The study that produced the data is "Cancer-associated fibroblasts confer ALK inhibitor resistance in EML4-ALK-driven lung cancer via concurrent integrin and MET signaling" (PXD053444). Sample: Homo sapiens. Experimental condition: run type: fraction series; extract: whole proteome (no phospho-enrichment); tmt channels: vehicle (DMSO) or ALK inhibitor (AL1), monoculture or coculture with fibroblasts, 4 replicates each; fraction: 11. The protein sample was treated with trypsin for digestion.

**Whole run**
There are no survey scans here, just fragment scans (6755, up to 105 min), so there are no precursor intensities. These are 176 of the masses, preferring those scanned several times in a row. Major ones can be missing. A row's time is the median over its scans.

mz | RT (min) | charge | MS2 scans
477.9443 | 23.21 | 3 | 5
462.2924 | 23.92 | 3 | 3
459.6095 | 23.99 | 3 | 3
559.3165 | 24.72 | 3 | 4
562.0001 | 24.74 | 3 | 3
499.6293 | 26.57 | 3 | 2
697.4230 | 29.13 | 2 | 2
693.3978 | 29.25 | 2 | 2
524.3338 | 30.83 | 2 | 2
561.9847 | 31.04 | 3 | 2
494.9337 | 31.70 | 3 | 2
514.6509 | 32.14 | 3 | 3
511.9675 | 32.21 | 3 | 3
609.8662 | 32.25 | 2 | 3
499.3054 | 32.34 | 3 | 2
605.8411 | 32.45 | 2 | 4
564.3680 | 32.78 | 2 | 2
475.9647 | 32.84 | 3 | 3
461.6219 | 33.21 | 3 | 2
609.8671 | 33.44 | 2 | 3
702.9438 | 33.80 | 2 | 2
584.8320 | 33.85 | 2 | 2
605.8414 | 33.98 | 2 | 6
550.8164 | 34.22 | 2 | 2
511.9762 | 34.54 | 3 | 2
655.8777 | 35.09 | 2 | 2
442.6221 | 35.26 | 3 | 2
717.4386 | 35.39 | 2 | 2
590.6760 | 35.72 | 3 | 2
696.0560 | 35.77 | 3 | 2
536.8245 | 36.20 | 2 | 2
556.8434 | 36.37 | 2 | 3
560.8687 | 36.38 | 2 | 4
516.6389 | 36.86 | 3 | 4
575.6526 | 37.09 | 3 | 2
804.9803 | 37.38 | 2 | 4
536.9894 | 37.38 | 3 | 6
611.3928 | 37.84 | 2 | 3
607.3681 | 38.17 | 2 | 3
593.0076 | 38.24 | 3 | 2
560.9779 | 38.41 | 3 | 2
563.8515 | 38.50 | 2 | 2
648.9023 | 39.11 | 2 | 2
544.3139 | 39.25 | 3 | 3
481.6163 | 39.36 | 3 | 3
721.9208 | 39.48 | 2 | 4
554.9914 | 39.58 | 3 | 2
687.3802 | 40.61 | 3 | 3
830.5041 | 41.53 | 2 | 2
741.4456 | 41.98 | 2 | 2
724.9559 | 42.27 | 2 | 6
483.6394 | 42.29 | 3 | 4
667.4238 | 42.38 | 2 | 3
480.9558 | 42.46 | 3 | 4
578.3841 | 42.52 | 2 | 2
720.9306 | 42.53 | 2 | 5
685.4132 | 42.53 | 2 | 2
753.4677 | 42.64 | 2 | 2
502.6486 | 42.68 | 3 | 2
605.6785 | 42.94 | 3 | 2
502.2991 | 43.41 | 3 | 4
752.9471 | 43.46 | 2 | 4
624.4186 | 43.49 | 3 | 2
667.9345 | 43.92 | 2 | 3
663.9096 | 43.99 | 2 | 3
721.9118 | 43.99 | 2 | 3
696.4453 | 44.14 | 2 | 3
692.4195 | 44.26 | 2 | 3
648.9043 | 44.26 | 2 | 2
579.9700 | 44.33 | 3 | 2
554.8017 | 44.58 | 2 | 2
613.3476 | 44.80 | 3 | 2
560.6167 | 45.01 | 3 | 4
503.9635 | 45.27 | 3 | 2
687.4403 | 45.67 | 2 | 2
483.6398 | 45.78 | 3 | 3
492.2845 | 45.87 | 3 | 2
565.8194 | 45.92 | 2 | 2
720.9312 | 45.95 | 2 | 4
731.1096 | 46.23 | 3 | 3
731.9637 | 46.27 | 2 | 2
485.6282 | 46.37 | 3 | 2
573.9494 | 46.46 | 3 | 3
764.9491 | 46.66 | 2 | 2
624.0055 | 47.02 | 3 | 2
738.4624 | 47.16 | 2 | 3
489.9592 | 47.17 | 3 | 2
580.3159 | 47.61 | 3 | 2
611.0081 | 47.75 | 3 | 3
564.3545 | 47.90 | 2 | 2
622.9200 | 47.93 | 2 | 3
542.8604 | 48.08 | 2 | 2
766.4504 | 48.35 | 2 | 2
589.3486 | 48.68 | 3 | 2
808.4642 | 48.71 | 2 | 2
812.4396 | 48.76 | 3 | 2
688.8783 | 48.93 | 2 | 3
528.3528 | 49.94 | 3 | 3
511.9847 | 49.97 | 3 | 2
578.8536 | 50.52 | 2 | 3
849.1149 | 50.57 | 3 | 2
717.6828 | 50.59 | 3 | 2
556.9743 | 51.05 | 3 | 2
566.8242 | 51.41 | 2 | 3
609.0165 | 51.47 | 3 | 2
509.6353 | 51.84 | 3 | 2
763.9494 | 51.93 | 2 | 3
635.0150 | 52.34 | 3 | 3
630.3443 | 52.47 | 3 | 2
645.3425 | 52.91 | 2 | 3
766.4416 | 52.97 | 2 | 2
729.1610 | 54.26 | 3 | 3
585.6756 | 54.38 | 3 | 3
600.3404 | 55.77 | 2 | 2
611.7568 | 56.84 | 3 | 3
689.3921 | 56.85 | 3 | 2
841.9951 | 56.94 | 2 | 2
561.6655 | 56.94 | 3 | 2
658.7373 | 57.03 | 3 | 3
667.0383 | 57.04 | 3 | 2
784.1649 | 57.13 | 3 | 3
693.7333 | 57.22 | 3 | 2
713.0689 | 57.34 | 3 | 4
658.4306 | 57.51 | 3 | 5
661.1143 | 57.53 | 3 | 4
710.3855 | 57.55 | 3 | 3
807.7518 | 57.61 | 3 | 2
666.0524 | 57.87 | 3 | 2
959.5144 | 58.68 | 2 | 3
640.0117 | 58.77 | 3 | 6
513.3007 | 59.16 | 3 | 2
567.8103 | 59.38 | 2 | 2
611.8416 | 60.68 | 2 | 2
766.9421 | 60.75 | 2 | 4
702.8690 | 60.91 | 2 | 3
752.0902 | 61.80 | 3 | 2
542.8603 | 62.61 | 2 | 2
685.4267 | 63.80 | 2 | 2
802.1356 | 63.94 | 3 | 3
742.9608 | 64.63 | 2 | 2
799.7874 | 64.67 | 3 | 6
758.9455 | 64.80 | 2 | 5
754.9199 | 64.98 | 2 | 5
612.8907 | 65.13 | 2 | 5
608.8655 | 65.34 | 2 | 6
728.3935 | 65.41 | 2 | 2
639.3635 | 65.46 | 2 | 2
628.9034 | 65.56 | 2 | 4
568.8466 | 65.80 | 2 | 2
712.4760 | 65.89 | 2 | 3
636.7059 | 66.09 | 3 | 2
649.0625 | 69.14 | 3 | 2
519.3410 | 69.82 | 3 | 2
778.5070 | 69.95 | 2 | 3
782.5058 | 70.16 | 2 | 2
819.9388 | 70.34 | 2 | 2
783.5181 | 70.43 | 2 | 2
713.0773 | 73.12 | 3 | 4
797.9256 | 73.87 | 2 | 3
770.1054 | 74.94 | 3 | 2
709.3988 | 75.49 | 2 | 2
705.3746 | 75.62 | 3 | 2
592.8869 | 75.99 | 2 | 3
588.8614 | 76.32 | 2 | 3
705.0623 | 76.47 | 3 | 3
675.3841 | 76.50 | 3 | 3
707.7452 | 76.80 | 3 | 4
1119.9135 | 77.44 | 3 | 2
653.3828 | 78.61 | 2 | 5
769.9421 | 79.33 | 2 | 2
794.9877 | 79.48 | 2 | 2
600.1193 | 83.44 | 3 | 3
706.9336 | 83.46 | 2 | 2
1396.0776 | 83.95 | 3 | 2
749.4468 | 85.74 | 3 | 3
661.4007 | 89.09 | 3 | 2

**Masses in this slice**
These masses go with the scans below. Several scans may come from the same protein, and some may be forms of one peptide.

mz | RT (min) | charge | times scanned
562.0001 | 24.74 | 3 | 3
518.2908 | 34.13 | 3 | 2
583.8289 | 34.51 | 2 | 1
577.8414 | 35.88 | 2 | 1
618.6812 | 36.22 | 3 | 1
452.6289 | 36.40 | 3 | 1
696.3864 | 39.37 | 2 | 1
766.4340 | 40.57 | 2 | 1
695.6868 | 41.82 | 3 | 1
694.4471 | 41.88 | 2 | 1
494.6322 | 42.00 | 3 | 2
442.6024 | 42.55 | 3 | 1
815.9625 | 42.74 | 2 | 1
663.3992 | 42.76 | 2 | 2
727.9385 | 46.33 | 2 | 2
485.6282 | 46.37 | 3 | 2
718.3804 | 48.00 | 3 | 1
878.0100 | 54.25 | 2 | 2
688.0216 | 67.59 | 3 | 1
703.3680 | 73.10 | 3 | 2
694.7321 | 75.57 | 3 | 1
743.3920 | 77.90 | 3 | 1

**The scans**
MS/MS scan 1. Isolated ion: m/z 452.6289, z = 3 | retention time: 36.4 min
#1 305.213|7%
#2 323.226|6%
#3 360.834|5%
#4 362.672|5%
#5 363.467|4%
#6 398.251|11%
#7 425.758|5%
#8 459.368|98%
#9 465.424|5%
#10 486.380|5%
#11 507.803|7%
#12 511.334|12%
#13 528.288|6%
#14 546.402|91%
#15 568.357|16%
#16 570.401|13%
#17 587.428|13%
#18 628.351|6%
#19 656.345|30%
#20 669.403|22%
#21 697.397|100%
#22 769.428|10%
Labelled peaks: -
Putative IDs: not identified

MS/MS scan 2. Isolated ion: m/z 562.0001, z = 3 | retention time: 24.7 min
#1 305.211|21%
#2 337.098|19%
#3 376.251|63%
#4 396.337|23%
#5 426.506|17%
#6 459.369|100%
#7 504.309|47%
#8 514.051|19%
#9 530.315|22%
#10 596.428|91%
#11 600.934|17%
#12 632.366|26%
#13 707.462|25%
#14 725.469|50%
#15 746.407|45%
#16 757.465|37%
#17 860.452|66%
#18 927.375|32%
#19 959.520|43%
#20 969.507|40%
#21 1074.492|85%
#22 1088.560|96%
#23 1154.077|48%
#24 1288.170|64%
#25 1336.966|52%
Labelled peaks: -
Putative IDs: no reliable match

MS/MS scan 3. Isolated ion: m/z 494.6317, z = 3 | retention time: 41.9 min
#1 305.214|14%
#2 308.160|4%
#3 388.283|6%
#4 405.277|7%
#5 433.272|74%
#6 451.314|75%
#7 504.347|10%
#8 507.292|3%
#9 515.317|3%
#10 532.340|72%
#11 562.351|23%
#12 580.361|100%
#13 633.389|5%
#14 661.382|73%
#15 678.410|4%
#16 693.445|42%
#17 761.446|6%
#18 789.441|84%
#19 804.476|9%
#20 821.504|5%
Labelled peaks: 580.361 (y2 +EK(+304.21)), 693.445 (y3 +L), 821.504 (y4 +Q), 433.272 (b1 +(+304.21)-Q), 532.340 (b2 +V), 661.382 (b3 +E), 789.441 (b4 +Q), 562.351 (y2-H2O), 804.476 (y4-NH3), 515.317 (b2-NH3), 405.277 (a1), 504.347 (a2), 633.389 (a3), 761.446 (a4), 305.214 (whole tag)
Putative IDs: {"(+304.21)-QVEQLEK(+304.21)": "99%"}

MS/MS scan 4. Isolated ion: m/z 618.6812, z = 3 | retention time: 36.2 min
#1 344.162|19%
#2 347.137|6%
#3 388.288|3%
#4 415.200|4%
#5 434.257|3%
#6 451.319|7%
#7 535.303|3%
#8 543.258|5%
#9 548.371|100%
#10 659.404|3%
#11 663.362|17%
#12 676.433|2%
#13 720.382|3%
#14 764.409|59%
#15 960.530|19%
Labelled peaks: 451.319 (y1 +K(+304.21)), 548.371 (y2 +P), 676.433 (y3 +Q), 434.257 (b1 +(+304.21)-E), 535.303 (b2 +T), 663.362 (b3 +Q), 764.409 (b4 +T), 960.530 (b6 +PV), 659.404 (y3-NH3), 344.162 (internal PVM(+15.99)), 347.137 (internal M(+15.99)AQ), 415.200 (internal PVM(+15.99)A), 543.258 (internal PVM(+15.99)AQ)
Putative IDs: {"(+304.21)-ETQTPVM(+15.99)AQPK(+304.21)": "99%"}

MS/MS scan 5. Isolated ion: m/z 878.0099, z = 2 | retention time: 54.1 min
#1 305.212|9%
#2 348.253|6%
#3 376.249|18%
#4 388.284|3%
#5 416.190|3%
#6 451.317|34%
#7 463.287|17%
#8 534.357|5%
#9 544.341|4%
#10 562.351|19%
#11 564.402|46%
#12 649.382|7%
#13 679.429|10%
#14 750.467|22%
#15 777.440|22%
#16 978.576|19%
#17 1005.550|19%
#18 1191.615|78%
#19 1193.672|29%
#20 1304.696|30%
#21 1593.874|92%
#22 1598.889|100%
Labelled peaks: 451.317 (y1 +K(+304.21)), 564.402 (y2 +L), 679.429 (y3 +D), 750.467 (y4 +A), 978.576 (y6 +VE), 1193.672 (y8 +SQ), 376.249 (b1 +(+304.21)-A), 463.287 (b2 +S), 562.351 (b3 +V), 649.382 (b4 +S), 777.440 (b5 +Q), 1005.550 (b7 +VE), 1191.615 (b9 +AD), 1304.696 (b10 +L), 544.341 (b3-H2O), 348.253 (a1), 534.357 (a3), 305.212 (whole tag)
Putative IDs: {"(+304.21)-ASVSQVEADLK(+304.21)": "99%"}

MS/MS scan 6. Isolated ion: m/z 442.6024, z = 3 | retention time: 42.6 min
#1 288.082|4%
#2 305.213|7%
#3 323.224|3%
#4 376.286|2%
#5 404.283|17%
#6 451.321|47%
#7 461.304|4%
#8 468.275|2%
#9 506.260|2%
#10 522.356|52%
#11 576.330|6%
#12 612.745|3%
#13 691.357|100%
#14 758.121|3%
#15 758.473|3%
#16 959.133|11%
Labelled peaks: 451.321 (y1 +K(+304.21)), 522.356 (y2 +A), 404.283 (b1 +(+304.21)-V), 461.304 (b2 +G), 576.330 (b3 +D), 691.357 (b4 +D), 376.286 (a1), 288.082 (internal GDD), 305.213 (whole tag)
Putative IDs: {"(+304.21)-VGDDIAK(+304.21)": "99%"}

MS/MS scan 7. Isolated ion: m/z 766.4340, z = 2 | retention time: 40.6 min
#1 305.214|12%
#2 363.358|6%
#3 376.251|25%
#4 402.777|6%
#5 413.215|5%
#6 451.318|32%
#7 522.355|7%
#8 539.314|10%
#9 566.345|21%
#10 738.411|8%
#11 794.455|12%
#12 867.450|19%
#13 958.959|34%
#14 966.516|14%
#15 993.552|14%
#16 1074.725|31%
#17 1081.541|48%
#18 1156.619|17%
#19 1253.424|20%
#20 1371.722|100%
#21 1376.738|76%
Labelled peaks: 451.318 (y1 +K(+304.21)), 566.345 (y2 +D), 794.455 (y4 +EV), 993.552 (y6 +QA), 1156.619 (y7 +Y), 376.251 (b1 +(+304.21)-A), 539.314 (b2 +Y), 738.411 (b4 +QA), 867.450 (b5 +E), 966.516 (b6 +V), 1081.541 (b7 +D), 305.214 (whole tag)
Putative IDs: {"(+304.21)-AYQAEVDK(+304.21)": "99%"}

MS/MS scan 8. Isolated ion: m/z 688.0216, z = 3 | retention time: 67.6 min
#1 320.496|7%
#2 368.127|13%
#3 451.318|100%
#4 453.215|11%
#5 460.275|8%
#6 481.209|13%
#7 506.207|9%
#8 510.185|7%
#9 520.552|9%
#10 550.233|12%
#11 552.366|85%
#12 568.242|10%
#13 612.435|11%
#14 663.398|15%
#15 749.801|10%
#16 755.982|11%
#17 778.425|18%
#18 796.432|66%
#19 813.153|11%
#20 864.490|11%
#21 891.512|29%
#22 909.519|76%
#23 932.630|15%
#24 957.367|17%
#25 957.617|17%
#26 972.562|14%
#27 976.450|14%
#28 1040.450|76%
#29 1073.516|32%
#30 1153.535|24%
Labelled peaks: 451.318 (y1 +K(+304.21)), 552.366 (y2 +T), 796.432 (y4 +DE), 909.519 (y5 +L), 368.127 (b3 +M(+15.99)YG), 481.209 (b4 +I), 568.242 (b5 +S), 1040.450 (b9), 1153.535 (b10 +I), 663.398 (y3-H2O), 778.425 (y4-H2O), 891.512 (y5-H2O), 550.233 (b5-H2O), 976.450 (b9-CH4SO), 453.215 (a4)
Putative IDs: {"M(+15.99)YGISLC(+57.02)QAILDETK(+304.21)": "99%"}

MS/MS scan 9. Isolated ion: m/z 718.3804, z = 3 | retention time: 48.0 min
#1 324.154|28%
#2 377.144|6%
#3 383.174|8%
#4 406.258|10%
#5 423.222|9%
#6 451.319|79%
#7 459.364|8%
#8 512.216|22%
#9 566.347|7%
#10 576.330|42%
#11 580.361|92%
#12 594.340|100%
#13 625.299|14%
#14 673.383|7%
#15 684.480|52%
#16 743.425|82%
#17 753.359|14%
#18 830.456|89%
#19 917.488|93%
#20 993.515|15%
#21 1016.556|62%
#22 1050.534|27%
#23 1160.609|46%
Labelled peaks: 451.319 (y1 +K(+304.21)), 580.361 (y2 +E), 743.425 (y3 +Y), 830.456 (y4 +S), 993.515 (y5 +Y), 1050.534 (y6 +G), 406.258 (b1 +(+304.21)-T), 594.340 (b3 +TS), 917.488 (b6 +PPE), 1016.556 (b7 +V), 1160.609 (b9 +SG), 576.330 (b3-H2O), 673.383 (b4-H2O), 566.347 (a3), 324.154 (internal PPE), 423.222 (internal PPEV)
Putative IDs: {"(+304.21)-TTSPPEVSGYSYEK(+304.21)": "99%"}

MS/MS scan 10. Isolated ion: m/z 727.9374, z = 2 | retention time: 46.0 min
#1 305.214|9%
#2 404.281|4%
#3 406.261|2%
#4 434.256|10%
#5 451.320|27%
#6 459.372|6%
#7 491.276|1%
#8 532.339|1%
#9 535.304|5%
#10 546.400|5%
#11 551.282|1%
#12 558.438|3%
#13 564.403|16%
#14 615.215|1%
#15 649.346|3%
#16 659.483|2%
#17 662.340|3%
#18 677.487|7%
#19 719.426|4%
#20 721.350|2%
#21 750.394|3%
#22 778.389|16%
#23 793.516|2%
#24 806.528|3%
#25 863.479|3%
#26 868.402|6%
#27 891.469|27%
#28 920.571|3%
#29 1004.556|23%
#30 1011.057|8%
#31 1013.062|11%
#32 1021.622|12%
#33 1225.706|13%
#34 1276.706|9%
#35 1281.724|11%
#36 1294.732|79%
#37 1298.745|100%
Labelled peaks: 451.320 (y1 +K(+304.21)), 564.403 (y2 +L), 677.487 (y3 +L), 806.528 (y4 +E), 920.571 (y5 +N), 1021.622 (y6 +T), 434.256 (b1 +(+304.21)-E), 535.304 (b2 +T), 649.346 (b3 +N), 778.389 (b4 +E), 891.469 (b5 +L), 1004.556 (b6 +L), 406.261 (a1), 750.394 (a4), 863.479 (a5), 719.426 (p-NH3 2+), 305.214 (whole tag)
Putative IDs: {"(+304.21)-ETNELLK(+304.21)": "99%"}

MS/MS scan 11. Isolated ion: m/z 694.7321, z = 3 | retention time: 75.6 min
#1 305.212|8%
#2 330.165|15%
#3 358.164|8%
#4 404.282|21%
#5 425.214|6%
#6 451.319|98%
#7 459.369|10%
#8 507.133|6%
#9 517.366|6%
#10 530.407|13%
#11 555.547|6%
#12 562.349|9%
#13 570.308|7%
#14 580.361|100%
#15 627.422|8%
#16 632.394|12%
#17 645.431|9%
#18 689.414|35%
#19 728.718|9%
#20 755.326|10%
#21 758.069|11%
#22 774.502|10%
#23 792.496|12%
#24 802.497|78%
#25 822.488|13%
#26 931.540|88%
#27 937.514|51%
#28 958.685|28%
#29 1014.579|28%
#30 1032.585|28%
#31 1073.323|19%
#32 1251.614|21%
Labelled peaks: 451.319 (y1 +K(+304.21)), 580.361 (y2 +E), 822.488 (y4 +EL), 937.514 (y5 +D), 404.282 (b1 +(+304.21)-V), 517.366 (b2 +I), 632.394 (b3 +D), 689.414 (b4 +G), 802.497 (b5 +L), 931.540 (b6 +E), 1032.585 (b7 +T), 562.349 (y2-H2O), 1014.579 (b7-H2O), 774.502 (a5), 330.165 (internal TLD), 305.212 (whole tag)
Putative IDs: {"(+304.21)-VIDGLETLDELEK(+304.21)": "99%"}

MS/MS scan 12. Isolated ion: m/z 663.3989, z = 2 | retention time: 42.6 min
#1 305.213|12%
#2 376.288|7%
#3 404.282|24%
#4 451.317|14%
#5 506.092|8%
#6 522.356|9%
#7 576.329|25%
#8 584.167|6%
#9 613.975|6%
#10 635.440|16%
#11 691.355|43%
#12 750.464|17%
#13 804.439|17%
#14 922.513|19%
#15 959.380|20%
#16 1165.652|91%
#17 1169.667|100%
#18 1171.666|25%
Same neutral mass as scan 6, at another charge and at about the same time. The peaks in common include that scan's b1, b3, b4, y1 and y2.
Labelled peaks: 451.317 (y1 +K(+304.21)), 522.356 (y2 +A), 635.440 (y3 +I), 750.464 (y4 +D), 922.513 (y6 +GD), 404.282 (b1 +(+304.21)-V), 576.329 (b3 +GD), 691.355 (b4 +D), 804.439 (b5 +I), 376.288 (a1), 305.213 (whole tag)
Putative IDs: {"(+304.21)-VGDDIAK(+304.21)": "99%"}

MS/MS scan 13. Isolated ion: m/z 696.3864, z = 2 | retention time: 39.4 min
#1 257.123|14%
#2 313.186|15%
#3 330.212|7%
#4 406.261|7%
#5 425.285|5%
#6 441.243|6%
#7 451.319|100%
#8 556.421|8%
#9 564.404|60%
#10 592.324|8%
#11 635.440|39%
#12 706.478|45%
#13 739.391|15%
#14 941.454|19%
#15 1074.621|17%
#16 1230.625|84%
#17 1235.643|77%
Labelled peaks: 451.319 (y1 +K(+304.21)), 406.261 (b1 +(+304.21)-T), 592.324 (b3 +GE), 739.391 (b4 +F), 941.454 (b6 +SD)
Putative IDs: {"(+304.21)-TGEFSDK(+304.21)": "95%"}

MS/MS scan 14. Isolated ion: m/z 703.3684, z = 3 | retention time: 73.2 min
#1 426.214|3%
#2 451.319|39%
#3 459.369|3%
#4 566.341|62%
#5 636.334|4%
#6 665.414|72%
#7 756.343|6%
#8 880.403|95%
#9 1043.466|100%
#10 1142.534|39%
Labelled peaks: 451.319 (y1 +K(+304.21)), 566.341 (y2 +D), 665.414 (y3 +V), 636.334 (b3 +(+304.21)-MEA), 880.403 (b5 +ED), 1043.466 (b6 +Y), 1142.534 (b7 +V)
Putative IDs: {"(+304.21)-MEAEDYVMAVVDK(+304.21)": "99%"}

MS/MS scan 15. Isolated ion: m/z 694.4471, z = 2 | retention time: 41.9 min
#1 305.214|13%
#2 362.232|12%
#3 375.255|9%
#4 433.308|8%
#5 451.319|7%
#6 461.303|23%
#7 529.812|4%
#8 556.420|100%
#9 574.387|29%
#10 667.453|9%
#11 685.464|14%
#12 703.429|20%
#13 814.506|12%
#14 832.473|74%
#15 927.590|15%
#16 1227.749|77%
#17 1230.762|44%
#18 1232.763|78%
Labelled peaks: 451.319 (y1 +K(+304.21)), 814.506 (y4 +SIY), 927.590 (y5 +L), 362.232 (b1 +(+304.21)-G), 461.303 (b2 +V), 574.387 (b3 +L), 433.308 (a2), 305.214 (whole tag)
Putative IDs: {"(+304.21)-GVLSIYK(+304.21)": "70%"}

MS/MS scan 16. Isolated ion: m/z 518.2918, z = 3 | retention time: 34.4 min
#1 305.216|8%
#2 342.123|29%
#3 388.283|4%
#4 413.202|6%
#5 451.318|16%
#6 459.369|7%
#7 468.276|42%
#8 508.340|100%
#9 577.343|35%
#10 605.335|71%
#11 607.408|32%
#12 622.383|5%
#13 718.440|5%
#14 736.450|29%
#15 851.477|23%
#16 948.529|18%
Labelled peaks: 451.318 (y1 +K(+304.21)), 508.340 (y2 +G), 607.408 (y3 +V), 736.450 (y4 +E), 851.477 (y5 +D), 948.529 (y6 +P), 468.276 (b1 +(+304.21)-Y), 605.335 (b2 +H), 718.440 (y4-H2O), 577.343 (a2), 305.216 (whole tag)
Putative IDs: {"(+304.21)-YHPDEVGK(+304.21)": "99%"}

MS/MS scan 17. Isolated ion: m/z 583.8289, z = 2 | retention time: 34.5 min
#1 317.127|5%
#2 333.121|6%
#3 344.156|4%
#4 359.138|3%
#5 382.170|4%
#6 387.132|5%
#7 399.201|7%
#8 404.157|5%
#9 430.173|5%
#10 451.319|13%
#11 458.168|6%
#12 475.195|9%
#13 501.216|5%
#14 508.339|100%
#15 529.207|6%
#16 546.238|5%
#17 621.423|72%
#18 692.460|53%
Labelled peaks: 451.319 (y1 +K(+304.21)), 508.339 (y2 +G), 621.423 (y3 +L), 692.460 (y4 +A), 344.156 (b4), 475.195 (b5 +M), 546.238 (b6 +A), 458.168 (b5-NH3), 529.207 (b6-NH3), 317.127 (internal NMA), 333.121 (internal SNM), 404.157 (internal ASNM)
Putative IDs: {"AASNMALGK(+304.21)": "99%"}

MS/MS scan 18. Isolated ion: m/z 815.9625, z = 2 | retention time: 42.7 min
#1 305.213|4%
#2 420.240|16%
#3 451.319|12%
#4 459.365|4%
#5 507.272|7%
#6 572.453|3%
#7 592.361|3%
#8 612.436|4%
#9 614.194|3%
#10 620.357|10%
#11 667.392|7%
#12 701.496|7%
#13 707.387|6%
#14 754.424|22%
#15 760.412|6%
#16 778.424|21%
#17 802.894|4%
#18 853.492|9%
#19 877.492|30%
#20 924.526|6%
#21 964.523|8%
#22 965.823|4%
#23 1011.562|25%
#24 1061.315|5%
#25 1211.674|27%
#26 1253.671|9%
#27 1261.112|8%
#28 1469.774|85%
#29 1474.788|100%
Labelled peaks: 451.319 (y1 +K(+304.21)), 667.392 (y3 +SE), 754.424 (y4 +S), 853.492 (y5 +V), 924.526 (y6 +A), 1011.562 (y7 +S), 1211.674 (y9 +SI), 420.240 (b1 +(+304.21)-D), 507.272 (b2 +S), 620.357 (b3 +I), 707.387 (b4 +S), 778.424 (b5 +A), 877.492 (b6 +V), 964.523 (b7 +S), 760.412 (b5-H2O), 592.361 (a3), 305.213 (whole tag)
Putative IDs: {"(+304.21)-DSISAVSSEK(+304.21)": "99%"}

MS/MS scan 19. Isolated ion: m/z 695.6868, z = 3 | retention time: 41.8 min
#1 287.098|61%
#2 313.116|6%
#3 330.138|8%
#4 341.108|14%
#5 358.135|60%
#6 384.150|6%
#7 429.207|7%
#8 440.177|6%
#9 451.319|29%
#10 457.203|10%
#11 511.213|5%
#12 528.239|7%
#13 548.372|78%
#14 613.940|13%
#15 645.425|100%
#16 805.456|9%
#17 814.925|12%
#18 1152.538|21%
Labelled peaks: 451.319 (y1 +K(+304.21)), 548.372 (y2 +P), 645.425 (y3 +P), 805.456 (y4 +C(+57.02)), 814.925 (y11 2+), 287.098 (b3 +NDG), 358.135 (b4 +A), 457.203 (b5 +V), 528.239 (b6 +A), 1152.538 (b11), 341.108 (b4-NH3), 440.177 (b5-NH3), 511.213 (b6-NH3), 330.138 (a4), 429.207 (a5)
Putative IDs: {"NDGAVAGTRYFQC(+57.02)PPK(+304.21)": "99%"}

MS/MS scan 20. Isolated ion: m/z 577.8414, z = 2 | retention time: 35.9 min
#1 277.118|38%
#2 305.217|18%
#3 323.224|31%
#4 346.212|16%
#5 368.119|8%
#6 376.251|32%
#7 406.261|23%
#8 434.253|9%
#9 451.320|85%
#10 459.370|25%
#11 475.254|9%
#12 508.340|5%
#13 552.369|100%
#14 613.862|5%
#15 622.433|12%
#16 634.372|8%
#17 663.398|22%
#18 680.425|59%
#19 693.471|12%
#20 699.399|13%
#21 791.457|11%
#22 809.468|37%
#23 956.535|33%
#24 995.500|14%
Labelled peaks: -
Putative IDs: unknown

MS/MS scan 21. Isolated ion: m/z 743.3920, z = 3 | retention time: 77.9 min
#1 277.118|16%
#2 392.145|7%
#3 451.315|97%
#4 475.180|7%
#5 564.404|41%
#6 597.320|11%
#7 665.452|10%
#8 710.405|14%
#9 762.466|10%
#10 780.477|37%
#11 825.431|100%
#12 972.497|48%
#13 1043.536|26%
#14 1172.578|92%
Labelled peaks: 564.404 (y2 +LK(+304.21)), 665.452 (y3 +T), 780.477 (y4 +D), 597.320 (b2 +(+304.21)-EY), 710.405 (b3 +L), 825.431 (b4 +D), 972.497 (b5 +F), 1043.536 (b6 +A), 1172.578 (b7 +E), 762.466 (y4-H2O), 277.118 (internal EF), 392.145 (internal FED)
Putative IDs: {"(+304.21)-EYLDFAEFEDTLK(+304.21)": "99%"}

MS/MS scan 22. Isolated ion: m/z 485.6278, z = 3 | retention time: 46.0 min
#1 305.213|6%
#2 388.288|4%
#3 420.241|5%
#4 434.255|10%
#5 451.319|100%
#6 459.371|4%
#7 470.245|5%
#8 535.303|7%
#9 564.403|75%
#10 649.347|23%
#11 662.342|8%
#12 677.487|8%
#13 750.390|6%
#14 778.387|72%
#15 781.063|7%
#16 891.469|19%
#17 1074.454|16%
Same neutral mass as scan 10, at another charge and at about the same time. Shared peaks include that scan's b1, b2, b3, b4, b5, y1, y2 and y3.
Labelled peaks: 451.319 (y1 +K(+304.21)), 564.403 (y2 +L), 677.487 (y3 +L), 434.255 (b1 +(+304.21)-E), 535.303 (b2 +T), 649.347 (b3 +N), 778.387 (b4 +E), 891.469 (b5 +L), 750.390 (a4), 305.213 (whole tag)
Putative IDs: {"(+304.21)-ETNELLK(+304.21)": "98%"}

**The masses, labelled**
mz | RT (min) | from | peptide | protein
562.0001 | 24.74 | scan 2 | unassigned | -
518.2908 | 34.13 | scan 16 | (+304.21)-YHPDEVGK(+304.21) | SRRT
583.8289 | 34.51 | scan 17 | AASNMALGK(+304.21) | PPP5C
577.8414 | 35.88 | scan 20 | unassigned | -
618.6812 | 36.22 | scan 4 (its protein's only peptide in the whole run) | (+304.21)-ETQTPVM(+15.99)AQPK(+304.21) | DYNC1I2 (rests on one peptide)
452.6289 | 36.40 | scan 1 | unassigned | -
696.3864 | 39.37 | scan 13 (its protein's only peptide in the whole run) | (+304.21)-TGEFSDK(+304.21) | TRIM26 (rests on one peptide)
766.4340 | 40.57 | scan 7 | (+304.21)-AYQAEVDK(+304.21) | CLIP2
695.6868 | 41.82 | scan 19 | NDGAVAGTRYFQC(+57.02)PPK(+304.21) | CLIP2
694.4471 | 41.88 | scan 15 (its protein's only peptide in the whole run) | (+304.21)-GVLSIYK(+304.21) (uncertain) | UST, if the peptide is right (rests on one peptide)
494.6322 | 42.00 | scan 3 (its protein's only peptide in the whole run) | (+304.21)-QVEQLEK(+304.21) | EIF3A (rests on one peptide)
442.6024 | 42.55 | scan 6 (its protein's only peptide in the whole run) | (+304.21)-VGDDIAK(+304.21) | RPL12 (rests on one peptide)
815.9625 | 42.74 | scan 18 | (+304.21)-DSISAVSSEK(+304.21) | MAP1B
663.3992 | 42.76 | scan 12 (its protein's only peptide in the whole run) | (+304.21)-VGDDIAK(+304.21) | RPL12 (rests on one peptide)
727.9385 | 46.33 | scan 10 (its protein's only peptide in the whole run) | (+304.21)-ETNELLK(+304.21) | STX12 (rests on one peptide)
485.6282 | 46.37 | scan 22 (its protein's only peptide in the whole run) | (+304.21)-ETNELLK(+304.21) | STX12 (rests on one peptide)
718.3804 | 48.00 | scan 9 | (+304.21)-TTSPPEVSGYSYEK(+304.21) | MAP1B
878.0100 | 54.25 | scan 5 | (+304.21)-ASVSQVEADLK(+304.21) | CKAP4
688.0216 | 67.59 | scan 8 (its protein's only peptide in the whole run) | M(+15.99)YGISLC(+57.02)QAILDETK(+304.21) | ANXA1 (rests on one peptide)
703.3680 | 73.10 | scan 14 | (+304.21)-MEAEDYVMAVVDK(+304.21) | MAP1B
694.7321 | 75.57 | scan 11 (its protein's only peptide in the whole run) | (+304.21)-VIDGLETLDELEK(+304.21) | PPIL3 (rests on one peptide)
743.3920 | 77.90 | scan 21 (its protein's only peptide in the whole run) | (+304.21)-EYLDFAEFEDTLK(+304.21) | ARMC9 (rests on one peptide)

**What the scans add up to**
- Scans 7 and 19: 2 peptides of CAP-Gly domain-containing linker protein 2 (CLIP2, Q9UDT6). These scans cover residues 260-275 and 573-580 of its 1046 residues.
- Scans 9, 14 and 18: 3 peptides of Microtubule-associated protein 1B (MAP1B, P46821). These scans cover residues 1039-1051, 1241-1250 and 1963-1976 of its 2468 residues.